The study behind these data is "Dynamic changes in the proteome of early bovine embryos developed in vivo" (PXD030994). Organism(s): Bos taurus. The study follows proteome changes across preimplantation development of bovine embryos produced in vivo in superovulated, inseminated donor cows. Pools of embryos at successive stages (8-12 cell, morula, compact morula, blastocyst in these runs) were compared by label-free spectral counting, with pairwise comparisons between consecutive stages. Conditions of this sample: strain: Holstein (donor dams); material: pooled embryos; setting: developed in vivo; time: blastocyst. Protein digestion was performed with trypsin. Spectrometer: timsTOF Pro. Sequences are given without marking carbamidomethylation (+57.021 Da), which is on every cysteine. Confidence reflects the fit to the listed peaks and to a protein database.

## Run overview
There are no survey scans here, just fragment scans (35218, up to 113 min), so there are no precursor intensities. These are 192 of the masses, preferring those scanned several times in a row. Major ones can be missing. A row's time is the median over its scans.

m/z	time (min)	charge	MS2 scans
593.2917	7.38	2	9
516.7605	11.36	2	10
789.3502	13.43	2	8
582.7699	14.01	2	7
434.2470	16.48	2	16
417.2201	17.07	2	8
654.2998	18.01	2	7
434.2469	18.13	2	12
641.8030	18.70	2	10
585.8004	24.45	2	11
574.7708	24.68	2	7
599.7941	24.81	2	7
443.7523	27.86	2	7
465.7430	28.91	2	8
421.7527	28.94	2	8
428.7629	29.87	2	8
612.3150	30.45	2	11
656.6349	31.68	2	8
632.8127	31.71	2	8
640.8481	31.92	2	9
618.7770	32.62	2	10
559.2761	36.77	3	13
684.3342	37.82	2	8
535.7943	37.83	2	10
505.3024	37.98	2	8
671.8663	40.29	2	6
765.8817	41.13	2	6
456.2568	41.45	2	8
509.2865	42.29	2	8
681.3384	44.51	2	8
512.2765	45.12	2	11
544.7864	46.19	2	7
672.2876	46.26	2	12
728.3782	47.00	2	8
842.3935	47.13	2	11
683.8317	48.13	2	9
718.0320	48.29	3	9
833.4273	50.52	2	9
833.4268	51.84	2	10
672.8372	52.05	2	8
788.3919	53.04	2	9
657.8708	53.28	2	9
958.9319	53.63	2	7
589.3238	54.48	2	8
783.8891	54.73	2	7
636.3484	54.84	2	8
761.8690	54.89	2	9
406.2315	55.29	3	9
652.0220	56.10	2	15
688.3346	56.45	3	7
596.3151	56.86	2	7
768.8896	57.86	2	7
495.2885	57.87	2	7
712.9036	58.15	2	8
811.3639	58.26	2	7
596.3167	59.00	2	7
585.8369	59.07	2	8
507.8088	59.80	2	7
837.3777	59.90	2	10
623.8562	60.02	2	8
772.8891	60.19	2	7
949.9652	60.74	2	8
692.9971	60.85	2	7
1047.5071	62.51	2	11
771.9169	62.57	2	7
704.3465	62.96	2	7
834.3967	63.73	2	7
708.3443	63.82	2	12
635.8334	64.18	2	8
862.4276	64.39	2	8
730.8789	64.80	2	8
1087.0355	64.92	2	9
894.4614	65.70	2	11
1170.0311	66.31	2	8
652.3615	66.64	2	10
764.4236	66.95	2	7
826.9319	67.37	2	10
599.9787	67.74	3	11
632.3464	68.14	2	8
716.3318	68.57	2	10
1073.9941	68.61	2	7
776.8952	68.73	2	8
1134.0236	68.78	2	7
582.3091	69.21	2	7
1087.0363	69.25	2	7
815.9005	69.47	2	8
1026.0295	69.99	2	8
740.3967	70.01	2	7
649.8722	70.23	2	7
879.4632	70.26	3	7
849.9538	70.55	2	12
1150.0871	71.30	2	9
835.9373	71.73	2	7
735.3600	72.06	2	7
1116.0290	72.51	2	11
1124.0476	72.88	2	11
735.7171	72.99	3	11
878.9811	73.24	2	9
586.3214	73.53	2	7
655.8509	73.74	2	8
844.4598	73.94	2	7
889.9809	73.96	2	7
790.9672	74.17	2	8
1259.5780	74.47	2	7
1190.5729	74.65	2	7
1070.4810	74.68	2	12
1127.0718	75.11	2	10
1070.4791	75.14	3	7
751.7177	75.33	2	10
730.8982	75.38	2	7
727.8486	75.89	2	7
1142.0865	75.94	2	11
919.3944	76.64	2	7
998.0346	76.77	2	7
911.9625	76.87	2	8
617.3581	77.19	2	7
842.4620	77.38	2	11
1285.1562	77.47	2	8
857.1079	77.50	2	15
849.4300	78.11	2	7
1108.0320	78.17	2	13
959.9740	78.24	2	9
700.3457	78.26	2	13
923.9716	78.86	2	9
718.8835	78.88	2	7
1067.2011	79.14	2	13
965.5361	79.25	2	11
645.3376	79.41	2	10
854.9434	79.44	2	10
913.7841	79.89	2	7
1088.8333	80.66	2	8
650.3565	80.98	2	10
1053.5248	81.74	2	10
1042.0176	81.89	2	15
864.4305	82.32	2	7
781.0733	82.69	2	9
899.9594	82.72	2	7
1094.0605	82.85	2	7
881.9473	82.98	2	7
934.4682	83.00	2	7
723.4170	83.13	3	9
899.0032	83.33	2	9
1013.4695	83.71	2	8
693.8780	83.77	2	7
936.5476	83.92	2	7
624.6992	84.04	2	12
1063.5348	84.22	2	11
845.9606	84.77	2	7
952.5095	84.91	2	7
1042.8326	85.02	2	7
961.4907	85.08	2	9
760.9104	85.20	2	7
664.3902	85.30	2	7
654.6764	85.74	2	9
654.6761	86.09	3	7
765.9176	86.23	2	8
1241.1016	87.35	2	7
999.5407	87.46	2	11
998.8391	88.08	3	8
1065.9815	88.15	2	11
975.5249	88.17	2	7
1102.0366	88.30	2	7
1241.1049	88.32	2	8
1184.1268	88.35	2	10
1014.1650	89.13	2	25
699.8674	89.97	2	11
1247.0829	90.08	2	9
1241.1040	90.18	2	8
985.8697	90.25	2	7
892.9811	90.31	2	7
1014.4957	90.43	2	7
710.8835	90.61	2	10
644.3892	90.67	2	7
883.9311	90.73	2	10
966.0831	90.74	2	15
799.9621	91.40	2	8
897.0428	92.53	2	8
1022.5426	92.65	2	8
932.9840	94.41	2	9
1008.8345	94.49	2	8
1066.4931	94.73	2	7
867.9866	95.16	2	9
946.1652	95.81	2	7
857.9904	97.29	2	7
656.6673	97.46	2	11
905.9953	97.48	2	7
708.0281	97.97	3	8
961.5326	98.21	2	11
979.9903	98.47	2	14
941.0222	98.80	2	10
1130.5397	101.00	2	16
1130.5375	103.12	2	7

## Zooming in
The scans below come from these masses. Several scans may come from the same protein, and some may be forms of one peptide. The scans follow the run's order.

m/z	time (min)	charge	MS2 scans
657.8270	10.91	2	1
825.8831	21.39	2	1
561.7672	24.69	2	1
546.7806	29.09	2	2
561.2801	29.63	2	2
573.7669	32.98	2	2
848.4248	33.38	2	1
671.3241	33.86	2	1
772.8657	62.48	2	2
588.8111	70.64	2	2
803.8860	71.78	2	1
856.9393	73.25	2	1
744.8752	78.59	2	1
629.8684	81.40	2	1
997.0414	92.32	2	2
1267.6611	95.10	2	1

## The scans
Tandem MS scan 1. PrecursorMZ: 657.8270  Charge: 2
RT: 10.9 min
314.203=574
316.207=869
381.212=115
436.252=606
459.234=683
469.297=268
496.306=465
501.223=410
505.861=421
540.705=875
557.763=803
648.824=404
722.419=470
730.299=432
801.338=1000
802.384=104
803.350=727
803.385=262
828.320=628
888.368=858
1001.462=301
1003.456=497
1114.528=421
Candidate: TVLISAHGNSCR 99%
From: a variant or close relative of Bisphosphoglycerate mutase (BPGM, Q3T014)
Fragment matches:
314.20: b3
381.21: b8-H2O++
496.31: b5-H2O
501.22: y9++
557.76: y10++
648.82: parent-H2O++
722.42: b7
730.30: y6
801.34: y7
888.37: y8
1001.46: y9
1114.53: y10

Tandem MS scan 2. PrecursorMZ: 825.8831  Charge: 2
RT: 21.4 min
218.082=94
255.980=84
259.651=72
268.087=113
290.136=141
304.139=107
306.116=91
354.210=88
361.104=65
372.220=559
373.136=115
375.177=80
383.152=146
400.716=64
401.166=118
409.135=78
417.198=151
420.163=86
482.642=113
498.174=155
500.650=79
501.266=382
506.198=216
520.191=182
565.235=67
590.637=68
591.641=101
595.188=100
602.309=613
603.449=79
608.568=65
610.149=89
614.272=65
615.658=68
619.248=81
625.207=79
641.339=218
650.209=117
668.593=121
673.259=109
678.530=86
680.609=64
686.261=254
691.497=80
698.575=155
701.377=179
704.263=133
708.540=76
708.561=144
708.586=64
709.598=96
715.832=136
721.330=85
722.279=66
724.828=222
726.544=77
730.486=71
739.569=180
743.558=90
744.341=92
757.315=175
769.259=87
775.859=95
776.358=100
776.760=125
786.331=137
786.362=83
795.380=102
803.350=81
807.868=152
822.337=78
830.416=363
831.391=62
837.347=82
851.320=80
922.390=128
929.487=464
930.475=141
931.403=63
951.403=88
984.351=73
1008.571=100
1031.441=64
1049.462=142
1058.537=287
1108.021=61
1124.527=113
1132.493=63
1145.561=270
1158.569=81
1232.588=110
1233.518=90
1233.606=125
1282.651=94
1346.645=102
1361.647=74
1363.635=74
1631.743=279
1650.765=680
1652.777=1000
Candidate: TTSESSEVEVTEPQK 99%
From: La-related protein 7 (LARP7, A0A3Q1LP50)
Fragment matches:
290.14: b3
354.21: y3-H2O
372.22: y3
401.17: b4-H2O
501.27: y4
506.20: b5
602.31: y5
701.38: y6
704.26: b7-H2O
715.83: y13-H2O++
722.28: b7
724.83: y13++
803.35: b8-H2O
830.42: y7
929.49: y8
1031.44: b10-H2O
1049.46: b10
1058.54: y9
1132.49: b11-H2O
1145.56: y10
1232.59: y11
1361.65: y12
1650.77: parent

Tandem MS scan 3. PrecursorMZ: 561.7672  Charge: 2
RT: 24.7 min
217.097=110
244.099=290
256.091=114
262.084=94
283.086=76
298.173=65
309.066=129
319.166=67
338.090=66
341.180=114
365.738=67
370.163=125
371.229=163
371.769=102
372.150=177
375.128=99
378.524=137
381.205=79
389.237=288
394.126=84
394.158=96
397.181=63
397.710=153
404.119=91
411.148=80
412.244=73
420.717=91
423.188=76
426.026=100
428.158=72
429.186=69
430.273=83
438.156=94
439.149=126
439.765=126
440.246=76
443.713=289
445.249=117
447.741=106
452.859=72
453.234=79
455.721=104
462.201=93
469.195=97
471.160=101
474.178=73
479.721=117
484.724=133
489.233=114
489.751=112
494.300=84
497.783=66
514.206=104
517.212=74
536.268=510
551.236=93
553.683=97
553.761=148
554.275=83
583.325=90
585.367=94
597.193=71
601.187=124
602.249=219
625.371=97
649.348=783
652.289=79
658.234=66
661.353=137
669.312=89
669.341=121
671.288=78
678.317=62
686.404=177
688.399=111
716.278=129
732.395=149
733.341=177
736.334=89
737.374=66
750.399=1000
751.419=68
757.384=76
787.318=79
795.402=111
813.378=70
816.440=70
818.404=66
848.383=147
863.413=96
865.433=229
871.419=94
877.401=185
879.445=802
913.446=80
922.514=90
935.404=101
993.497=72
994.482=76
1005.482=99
Candidate: ENETLM(+15.99)ELK 99%
From: Tropomodulin 3 (TMOD3, A0AAA9RRS3)
Fragment matches:
371.23: y3-H2O
389.24: y3
474.18: b4
536.27: y4
649.35: y5
686.40: y6-CH4SO
716.28: b6-H2O
732.40: y6-H2O
750.40: y6
879.45: y7
993.50: y8

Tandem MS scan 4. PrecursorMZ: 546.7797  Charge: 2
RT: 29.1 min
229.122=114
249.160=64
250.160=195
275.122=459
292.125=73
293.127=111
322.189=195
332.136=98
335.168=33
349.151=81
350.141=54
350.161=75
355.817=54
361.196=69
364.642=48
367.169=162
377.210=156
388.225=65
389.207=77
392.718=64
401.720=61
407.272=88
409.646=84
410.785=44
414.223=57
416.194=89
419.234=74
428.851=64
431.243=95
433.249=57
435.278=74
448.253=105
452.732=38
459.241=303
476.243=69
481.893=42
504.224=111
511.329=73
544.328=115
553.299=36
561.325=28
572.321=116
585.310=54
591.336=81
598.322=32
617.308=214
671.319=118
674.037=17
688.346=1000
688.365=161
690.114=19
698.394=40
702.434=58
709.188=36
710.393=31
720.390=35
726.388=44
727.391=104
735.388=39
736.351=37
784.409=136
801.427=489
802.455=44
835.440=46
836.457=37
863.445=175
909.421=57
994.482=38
Candidate: YQATGLHFR 98%
From: IQ motif containing GTPase activating protein 3 (IQGAP3, A0AAF6DLK2)
Fragment matches:
292.13: b2
322.19: y2
335.17: a3
459.24: y3
572.32: y4
784.41: y7-NH3
801.43: y7

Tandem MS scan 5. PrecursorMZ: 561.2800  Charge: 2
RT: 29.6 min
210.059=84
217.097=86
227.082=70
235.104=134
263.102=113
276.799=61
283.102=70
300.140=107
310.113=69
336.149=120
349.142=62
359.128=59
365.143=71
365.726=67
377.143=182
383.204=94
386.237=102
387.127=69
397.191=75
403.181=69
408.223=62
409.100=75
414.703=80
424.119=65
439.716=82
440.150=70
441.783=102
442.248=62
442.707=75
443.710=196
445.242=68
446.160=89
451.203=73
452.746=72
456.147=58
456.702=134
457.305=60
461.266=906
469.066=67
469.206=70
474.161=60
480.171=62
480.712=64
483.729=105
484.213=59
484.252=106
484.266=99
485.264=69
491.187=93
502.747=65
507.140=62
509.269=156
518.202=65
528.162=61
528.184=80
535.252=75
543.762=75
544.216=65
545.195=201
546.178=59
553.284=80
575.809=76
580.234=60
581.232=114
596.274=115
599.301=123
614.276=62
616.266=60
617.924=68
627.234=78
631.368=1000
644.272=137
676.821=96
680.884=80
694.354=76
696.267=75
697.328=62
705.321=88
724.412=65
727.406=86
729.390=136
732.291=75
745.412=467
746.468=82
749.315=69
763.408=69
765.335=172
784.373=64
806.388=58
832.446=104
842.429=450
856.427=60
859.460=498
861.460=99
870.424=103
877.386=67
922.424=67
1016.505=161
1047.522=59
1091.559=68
Candidate: DFNNAVSQVK 90%
From: Enoyl-CoA delta isomerase 2 (ECI2, A0AAA9TZC7)
Fragment matches:
235.10: a2
263.10: b2
349.14: a3
359.13: b3-H2O
377.14: b3
461.27: y4
474.16: b4-NH3
491.19: b4
544.22: b5-H2O
545.20: b5-NH3
631.37: y6
644.27: b6-NH3
727.41: y7-H2O
745.41: y7
842.43: y8-NH3
859.46: y8

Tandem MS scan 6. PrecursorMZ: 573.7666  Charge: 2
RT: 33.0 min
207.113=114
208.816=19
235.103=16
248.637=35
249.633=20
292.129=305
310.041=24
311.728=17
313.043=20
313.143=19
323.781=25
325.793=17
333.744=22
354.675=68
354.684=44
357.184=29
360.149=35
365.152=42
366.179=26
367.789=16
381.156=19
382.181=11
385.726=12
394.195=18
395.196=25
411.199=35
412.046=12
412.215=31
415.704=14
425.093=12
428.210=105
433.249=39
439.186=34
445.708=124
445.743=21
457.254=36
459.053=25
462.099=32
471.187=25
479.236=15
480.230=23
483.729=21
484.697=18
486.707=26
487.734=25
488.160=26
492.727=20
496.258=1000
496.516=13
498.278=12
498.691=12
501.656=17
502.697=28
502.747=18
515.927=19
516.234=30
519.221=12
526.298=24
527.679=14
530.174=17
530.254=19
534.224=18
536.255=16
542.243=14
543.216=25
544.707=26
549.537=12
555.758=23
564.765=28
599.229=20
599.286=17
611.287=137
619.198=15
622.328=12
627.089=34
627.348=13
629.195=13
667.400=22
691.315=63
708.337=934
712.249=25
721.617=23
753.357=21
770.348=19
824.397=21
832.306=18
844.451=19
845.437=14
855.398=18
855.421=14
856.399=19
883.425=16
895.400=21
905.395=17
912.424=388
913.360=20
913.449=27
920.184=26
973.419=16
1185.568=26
Candidate: SFGFPDPHSR 99%
From: Hyaluronan and proteoglycan link protein 3 (HAPLN3, A5PK97)
Fragment matches:
207.11: a2
235.10: b2
292.13: b3
354.68: y6++
382.18: y3-NH3
428.21: y7++
479.24: y4-NH3
486.71: b9++
496.26: y4
530.25: y9++
536.26: b5
564.77: parent-H2O++
611.29: y5
691.32: y6-NH3
708.34: y6
855.42: y7
895.40: y8-NH3
912.42: y8

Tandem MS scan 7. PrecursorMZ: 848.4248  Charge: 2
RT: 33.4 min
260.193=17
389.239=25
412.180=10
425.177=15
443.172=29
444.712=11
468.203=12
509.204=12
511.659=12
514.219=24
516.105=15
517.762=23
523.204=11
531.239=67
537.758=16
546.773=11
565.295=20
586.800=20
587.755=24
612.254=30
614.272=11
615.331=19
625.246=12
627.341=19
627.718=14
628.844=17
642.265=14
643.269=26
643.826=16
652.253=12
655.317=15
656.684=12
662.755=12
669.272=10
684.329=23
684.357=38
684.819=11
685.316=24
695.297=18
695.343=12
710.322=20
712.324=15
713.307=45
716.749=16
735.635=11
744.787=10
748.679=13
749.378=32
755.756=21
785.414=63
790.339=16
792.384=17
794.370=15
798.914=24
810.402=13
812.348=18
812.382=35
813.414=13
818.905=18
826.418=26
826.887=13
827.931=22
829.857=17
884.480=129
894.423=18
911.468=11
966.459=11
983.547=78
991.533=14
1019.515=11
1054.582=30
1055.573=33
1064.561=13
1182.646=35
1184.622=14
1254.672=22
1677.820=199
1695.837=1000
Candidate: TPEDAQAVVTAHSEIK 99%
From: La-related protein 7 (LARP7, A0A3Q1LP50)
Fragment matches:
260.19: y2
389.24: y3
425.18: int AHSE
443.17: b4
514.22: b5
614.27: a6
625.25: b6-NH3
627.34: y12++
642.27: b6
684.36: y6
685.32: a7
695.30: b7-H2O
710.32: b14-NH3++
713.31: b7
749.38: y14++
785.41: y7
794.37: b8-H2O
812.38: b8
884.48: y8
894.42: b9-NH3
983.55: y9
1054.58: y10
1182.65: y11
1695.84: parent

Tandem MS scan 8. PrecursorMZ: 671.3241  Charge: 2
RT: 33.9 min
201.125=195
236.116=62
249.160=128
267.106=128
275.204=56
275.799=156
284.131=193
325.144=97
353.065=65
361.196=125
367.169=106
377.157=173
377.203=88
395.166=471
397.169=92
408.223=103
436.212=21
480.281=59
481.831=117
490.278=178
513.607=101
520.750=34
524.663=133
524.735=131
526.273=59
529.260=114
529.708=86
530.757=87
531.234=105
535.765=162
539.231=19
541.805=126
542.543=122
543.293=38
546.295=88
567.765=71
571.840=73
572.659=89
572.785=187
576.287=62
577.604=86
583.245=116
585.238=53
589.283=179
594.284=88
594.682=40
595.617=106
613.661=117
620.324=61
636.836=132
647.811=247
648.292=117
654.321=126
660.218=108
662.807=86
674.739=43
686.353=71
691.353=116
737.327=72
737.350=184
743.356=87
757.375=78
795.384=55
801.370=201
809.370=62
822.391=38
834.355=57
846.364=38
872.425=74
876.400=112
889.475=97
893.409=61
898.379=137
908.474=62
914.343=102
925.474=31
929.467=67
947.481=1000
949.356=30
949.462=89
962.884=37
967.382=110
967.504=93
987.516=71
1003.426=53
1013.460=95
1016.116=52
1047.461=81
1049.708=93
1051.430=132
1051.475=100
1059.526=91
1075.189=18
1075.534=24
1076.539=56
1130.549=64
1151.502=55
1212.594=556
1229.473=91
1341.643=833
Candidate: (+42.01)-SHQPLSCLTEK 99%
From: Optineurin (OPTN, Q3ZC32)
Fragment matches:
267.11: b2
367.17: a3
377.16: b3-H2O
377.20: y3
395.17: b3
490.28: y4
524.74: b9-H2O++
529.26: y9-H2O++
662.81: parent-NH3++
737.35: y6
834.36: b7-H2O
929.47: y8-H2O
947.48: y8
1075.53: y9
1212.59: y10
1341.64: parent

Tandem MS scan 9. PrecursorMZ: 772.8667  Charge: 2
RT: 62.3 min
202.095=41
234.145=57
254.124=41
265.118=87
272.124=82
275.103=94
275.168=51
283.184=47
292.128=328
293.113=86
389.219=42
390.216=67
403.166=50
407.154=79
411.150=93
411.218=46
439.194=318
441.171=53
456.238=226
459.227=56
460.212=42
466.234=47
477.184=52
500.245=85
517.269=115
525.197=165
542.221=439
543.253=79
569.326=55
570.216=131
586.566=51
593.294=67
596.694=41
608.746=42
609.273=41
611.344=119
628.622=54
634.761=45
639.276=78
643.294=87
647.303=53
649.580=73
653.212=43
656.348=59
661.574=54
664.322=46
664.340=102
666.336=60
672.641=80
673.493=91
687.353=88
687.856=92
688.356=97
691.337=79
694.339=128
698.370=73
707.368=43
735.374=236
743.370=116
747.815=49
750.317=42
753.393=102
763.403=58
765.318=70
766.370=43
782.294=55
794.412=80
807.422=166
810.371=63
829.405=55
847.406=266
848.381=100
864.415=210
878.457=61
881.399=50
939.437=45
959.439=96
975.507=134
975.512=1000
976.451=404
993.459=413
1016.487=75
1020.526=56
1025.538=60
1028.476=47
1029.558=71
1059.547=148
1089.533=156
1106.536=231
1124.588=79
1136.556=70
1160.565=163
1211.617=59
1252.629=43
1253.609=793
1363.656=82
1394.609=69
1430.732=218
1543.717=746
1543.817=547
Candidate: YQFLEEAFQNQK 50% / YQFIEEAFQNQK 50%
I/L variants: identical fragment masses.
From: E3 ubiquitin-protein ligase TRIM33 (TRIM33, A0A3Q1LXW0)
Fragment matches (first sequence):
275.10: b2-NH3
275.17: y2
292.13: b2
389.22: int QFL
439.19: b3
500.25: y4-NH3
517.27: y4
647.30: y5-NH3
664.34: y5
691.34: y11++
735.37: y6
810.37: b6
864.42: y7
881.40: b7
993.46: y8
1028.48: b8
1106.54: y9
1253.61: y10
1363.66: y11-H2O
Another precursor seems to contribute: YEGGYPALTEVMSK (2+), giving y2 234.15, b2 293.11, b4 407.15, b5 570.22, y5 593.29, y6 694.34, y7 807.42, y8 878.46, y9 975.51

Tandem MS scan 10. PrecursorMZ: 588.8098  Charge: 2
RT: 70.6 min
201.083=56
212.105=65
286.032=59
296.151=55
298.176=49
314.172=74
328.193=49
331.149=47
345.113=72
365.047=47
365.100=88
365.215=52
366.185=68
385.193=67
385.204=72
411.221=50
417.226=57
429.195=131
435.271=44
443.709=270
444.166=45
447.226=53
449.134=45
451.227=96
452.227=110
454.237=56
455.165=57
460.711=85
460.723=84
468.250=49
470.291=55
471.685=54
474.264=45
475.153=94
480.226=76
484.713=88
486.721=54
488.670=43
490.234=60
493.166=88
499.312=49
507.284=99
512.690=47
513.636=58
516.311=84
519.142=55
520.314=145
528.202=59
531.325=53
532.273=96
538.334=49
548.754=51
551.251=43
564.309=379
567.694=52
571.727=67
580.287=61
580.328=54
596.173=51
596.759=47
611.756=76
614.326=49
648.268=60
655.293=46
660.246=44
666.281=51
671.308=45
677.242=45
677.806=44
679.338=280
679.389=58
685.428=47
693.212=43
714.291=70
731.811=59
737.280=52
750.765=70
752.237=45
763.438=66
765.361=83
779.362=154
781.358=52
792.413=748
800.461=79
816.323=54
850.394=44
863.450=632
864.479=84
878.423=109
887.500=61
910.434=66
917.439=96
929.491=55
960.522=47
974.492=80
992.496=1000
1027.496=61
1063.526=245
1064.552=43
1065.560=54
Candidate: LAEALDLFER 99%
From: Pentatricopeptide repeat domain 1 (PTCD1, A0A3Q1MQ62)
Fragment matches:
314.17: b3
385.20: b4
429.20: int EALD
451.23: y3
532.27: y9++
564.31: y4
580.29: parent-NH3++
679.34: y5
792.41: y6
863.45: y7
974.49: y8-H2O
992.50: y8
1063.53: y9

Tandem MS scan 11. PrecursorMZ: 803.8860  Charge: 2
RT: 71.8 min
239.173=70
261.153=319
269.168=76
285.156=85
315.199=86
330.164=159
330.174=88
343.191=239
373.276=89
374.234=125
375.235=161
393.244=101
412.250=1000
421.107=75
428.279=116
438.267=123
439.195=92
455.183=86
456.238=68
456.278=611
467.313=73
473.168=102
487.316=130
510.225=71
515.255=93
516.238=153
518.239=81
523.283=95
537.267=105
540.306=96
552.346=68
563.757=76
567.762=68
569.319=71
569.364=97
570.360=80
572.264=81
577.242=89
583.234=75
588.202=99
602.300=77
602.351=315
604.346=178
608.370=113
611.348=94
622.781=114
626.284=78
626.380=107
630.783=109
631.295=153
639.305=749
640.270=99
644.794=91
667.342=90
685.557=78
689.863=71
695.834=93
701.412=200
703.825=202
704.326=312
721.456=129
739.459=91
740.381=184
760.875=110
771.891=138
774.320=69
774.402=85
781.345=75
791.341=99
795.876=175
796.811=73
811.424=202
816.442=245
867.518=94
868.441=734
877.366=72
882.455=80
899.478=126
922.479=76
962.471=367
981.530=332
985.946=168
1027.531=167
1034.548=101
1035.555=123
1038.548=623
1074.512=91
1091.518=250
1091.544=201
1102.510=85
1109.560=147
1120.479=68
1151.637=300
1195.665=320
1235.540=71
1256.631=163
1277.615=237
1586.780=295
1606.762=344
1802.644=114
Candidate: SLEWQM(+15.99)DVDLLNK 99%
From: 26S proteasome non-ATPase regulatory subunit 6 (PSMD6, Q3T0B2)
Fragment matches:
261.15: y2
330.16: b3
374.23: y3
487.32: y4
516.24: b4
537.27: y9-H2O++
602.35: y5
626.28: b5-H2O
630.78: y10-NH3++
639.31: y10++
701.41: y6
703.83: y11++
704.33: y11++ iso1
771.89: parent-CH4SO++
774.32: b6-NH3
791.34: b6
816.44: y7
899.48: y8-CH4SO
1027.53: y9-CH4SO
1074.51: y9-NH3
1091.54: y9
1120.48: b9
1277.62: y10
1606.76: parent

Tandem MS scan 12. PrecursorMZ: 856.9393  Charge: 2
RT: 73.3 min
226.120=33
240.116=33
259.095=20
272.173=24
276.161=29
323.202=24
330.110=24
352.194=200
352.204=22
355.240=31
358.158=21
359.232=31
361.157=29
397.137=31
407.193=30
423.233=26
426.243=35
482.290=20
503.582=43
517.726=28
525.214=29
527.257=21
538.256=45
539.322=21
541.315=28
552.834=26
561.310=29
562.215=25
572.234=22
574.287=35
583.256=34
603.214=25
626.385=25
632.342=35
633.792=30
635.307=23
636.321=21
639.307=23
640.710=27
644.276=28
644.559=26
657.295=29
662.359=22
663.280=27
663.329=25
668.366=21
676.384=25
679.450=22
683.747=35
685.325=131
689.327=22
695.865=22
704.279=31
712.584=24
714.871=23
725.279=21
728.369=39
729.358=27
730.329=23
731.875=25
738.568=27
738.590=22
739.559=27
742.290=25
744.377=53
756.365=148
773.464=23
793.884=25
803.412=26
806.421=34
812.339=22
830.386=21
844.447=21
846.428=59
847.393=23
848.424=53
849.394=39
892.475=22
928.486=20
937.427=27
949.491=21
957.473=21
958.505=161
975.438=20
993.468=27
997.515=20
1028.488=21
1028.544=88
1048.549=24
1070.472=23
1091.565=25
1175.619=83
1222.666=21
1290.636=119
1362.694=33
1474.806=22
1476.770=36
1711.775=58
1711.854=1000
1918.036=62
Candidate: THIADFAPEVAWVTR 98%
From: Bifunctional glutamate/proline--tRNA ligase (EPRS1, A0AAA9TMZ2)
Fragment matches:
276.16: y2
352.19: b3
423.23: b4
538.26: b5
561.31: y4
632.34: y5
685.33: b6
728.37: a7
729.36: y13-NH3++
756.37: b7
806.42: y14++
848.42: parent-NH3++
1028.54: y9
1175.62: y10
1290.64: y11

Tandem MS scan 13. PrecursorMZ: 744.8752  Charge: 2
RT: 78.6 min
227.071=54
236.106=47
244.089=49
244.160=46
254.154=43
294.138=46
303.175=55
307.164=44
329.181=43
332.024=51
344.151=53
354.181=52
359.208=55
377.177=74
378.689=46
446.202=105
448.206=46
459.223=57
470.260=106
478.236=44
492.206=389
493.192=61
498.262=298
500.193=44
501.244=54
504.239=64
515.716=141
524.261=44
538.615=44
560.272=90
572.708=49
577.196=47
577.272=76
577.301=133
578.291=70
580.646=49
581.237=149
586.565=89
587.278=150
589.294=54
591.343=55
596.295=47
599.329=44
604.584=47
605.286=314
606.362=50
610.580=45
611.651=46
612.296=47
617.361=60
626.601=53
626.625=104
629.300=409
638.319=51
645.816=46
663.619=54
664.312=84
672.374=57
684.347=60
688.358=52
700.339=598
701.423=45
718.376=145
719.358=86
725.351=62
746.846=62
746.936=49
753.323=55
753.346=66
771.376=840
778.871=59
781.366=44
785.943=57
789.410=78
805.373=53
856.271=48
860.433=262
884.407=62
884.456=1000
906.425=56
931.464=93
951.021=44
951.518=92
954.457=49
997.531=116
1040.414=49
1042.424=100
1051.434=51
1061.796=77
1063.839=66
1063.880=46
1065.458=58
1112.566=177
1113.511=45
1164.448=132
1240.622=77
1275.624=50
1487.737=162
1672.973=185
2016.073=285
Candidate: TFQDILAAMPEPR 99%
From: Hyaluronidase-1 (HYAL1, Q5E985)
Fragment matches:
244.09: int QD
377.18: b3
492.21: b4
498.26: y4
504.24: int FQDI
587.28: b5-H2O
605.29: b5
612.30: y11-NH3++
629.30: y5
700.34: y6
718.38: b6
771.38: y7
789.41: b7
860.43: b8
884.46: y8
997.53: y9
1112.57: y10
1240.62: y11

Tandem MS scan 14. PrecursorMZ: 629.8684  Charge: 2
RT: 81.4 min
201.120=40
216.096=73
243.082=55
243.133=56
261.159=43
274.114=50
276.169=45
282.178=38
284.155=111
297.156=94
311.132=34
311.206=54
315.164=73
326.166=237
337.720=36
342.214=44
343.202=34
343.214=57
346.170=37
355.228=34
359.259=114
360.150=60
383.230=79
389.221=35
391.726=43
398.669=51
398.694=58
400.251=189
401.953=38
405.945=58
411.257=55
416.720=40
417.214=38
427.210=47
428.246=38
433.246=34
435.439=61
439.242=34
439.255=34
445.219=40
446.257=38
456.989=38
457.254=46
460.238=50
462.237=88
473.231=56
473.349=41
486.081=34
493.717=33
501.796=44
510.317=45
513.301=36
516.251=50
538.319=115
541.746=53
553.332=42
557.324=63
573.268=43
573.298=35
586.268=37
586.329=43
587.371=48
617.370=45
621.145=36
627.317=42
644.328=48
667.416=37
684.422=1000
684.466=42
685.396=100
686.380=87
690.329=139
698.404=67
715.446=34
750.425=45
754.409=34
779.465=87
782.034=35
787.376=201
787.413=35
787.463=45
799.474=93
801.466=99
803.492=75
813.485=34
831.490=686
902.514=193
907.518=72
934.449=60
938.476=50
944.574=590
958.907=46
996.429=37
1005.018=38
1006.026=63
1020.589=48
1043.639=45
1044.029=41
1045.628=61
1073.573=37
Candidate: AGSVLFPDLLVK 99%
From: Dynein axonemal assembly factor 5 (DNAAF5, G3N314)
Fragment matches:
216.10: b3
297.16: b4-H2O
315.16: b4
326.17: int PDL
359.26: y3
360.15: int FPD
400.25: a5
428.25: b5
439.26: int PDLL
538.32: int PDLLV
557.32: y10-NH3++
587.37: y5
684.42: y6
813.49: y7-H2O
831.49: y7
944.57: y8
1043.64: y9
Another precursor seems to contribute: GSTLTEILEGLK (2+), giving y4 446.26, b5 460.24, y7 801.47, y8 902.51

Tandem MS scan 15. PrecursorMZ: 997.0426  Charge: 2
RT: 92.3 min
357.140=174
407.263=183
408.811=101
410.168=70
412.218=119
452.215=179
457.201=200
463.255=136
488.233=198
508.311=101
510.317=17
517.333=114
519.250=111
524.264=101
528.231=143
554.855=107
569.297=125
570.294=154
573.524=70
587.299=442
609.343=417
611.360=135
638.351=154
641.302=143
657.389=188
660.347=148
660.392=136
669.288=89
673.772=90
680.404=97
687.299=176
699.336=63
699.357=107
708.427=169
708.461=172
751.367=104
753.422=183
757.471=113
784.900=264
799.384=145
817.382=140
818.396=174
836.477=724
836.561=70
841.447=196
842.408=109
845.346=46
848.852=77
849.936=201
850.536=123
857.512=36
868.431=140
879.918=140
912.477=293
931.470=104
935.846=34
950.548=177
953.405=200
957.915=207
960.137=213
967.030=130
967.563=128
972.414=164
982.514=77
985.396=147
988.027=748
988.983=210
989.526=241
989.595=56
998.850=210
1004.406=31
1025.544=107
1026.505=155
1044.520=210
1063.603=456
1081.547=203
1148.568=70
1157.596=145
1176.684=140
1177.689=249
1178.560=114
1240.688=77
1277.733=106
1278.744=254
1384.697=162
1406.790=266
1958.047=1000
Candidate: TIGSEVETLNLQVTTLFK 99%
From: Optineurin (OPTN, Q3ZC32)
Fragment matches:
407.26: y3
463.26: int TTLF
488.23: b5
508.31: y4
569.30: b6-H2O
587.30: b6
708.43: y6
753.42: y13++
799.38: b8-H2O
817.38: b8
836.48: y7
912.48: b9-H2O
988.03: parent-H2O++
1026.51: b10-H2O
1044.52: b10
1063.60: y9
1157.60: b11
1176.68: y10
1277.73: y11
1384.70: b13
1406.79: y12

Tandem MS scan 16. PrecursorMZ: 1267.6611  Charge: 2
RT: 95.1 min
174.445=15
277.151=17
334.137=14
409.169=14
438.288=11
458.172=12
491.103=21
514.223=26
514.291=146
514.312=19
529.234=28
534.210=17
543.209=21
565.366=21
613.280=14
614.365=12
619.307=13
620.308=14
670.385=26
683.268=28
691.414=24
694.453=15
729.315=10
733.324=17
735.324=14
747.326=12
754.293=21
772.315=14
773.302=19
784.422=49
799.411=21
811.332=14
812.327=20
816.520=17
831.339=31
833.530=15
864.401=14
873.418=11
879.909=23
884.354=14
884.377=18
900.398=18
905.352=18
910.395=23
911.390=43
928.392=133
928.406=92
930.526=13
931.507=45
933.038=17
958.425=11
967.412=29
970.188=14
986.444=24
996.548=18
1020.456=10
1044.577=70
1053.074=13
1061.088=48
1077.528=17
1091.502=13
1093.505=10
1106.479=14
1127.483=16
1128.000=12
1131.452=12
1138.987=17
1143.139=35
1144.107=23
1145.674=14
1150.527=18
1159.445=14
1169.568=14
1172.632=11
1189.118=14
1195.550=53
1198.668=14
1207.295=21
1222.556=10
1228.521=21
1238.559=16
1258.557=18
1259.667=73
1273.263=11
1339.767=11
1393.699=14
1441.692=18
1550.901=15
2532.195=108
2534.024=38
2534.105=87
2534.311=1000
Candidate: SYYEQTGVGPLPVVLFNGVPLER 90%
From: UDP-glucose ceramide glucosyltransferase-like 1 (UGGT1, A0AAA9TE87)
Fragment matches:
514.29: y4
543.21: b4
670.39: y6
754.29: b6-H2O
772.32: b6
784.42: y7
811.33: b7-H2O
910.40: b8-H2O
911.39: b8-NH3
928.41: b8
931.51: y8
967.41: b9-H2O
996.55: y19++
1044.58: y9
1061.09: y20++
1195.55: b11
1339.77: y12
2534.31: parent

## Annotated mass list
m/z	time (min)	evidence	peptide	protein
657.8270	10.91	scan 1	TVLISAHGNSCR	a variant or close relative of BPGM
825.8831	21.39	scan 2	TTSESSEVEVTEPQK	LARP7
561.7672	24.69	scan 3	ENETLM(+15.99)ELK	TMOD3
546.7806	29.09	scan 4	YQATGLHFR	IQGAP3
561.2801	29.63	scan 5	DFNNAVSQVK	ECI2
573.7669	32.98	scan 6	SFGFPDPHSR	HAPLN3
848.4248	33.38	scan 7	TPEDAQAVVTAHSEIK	LARP7
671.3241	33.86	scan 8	(+42.01)-SHQPLSCLTEK	OPTN
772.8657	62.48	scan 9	YQFLEEAFQNQK (I or L uncertain)	TRIM33
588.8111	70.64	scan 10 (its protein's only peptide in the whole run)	LAEALDLFER	PTCD1 (rests on one peptide)
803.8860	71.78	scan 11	SLEWQM(+15.99)DVDLLNK	PSMD6
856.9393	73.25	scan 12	THIADFAPEVAWVTR	EPRS1
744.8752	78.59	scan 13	TFQDILAAMPEPR	HYAL1
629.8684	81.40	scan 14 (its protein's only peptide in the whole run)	AGSVLFPDLLVK	DNAAF5 (rests on one peptide)
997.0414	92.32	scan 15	TIGSEVETLNLQVTTLFK	OPTN
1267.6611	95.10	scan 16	SYYEQTGVGPLPVVLFNGVPLER	UGGT1

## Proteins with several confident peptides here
- Scans 2 and 7: 2 peptides of La-related protein 7 (LARP7, A0A3Q1LP50). These scans cover residues 253-267 and 495-510 of its 578 residues.
- Scans 8 and 15: 2 peptides of Optineurin (OPTN, Q3ZC32). These scans cover residues 2-12 and 288-305 of its 573 residues.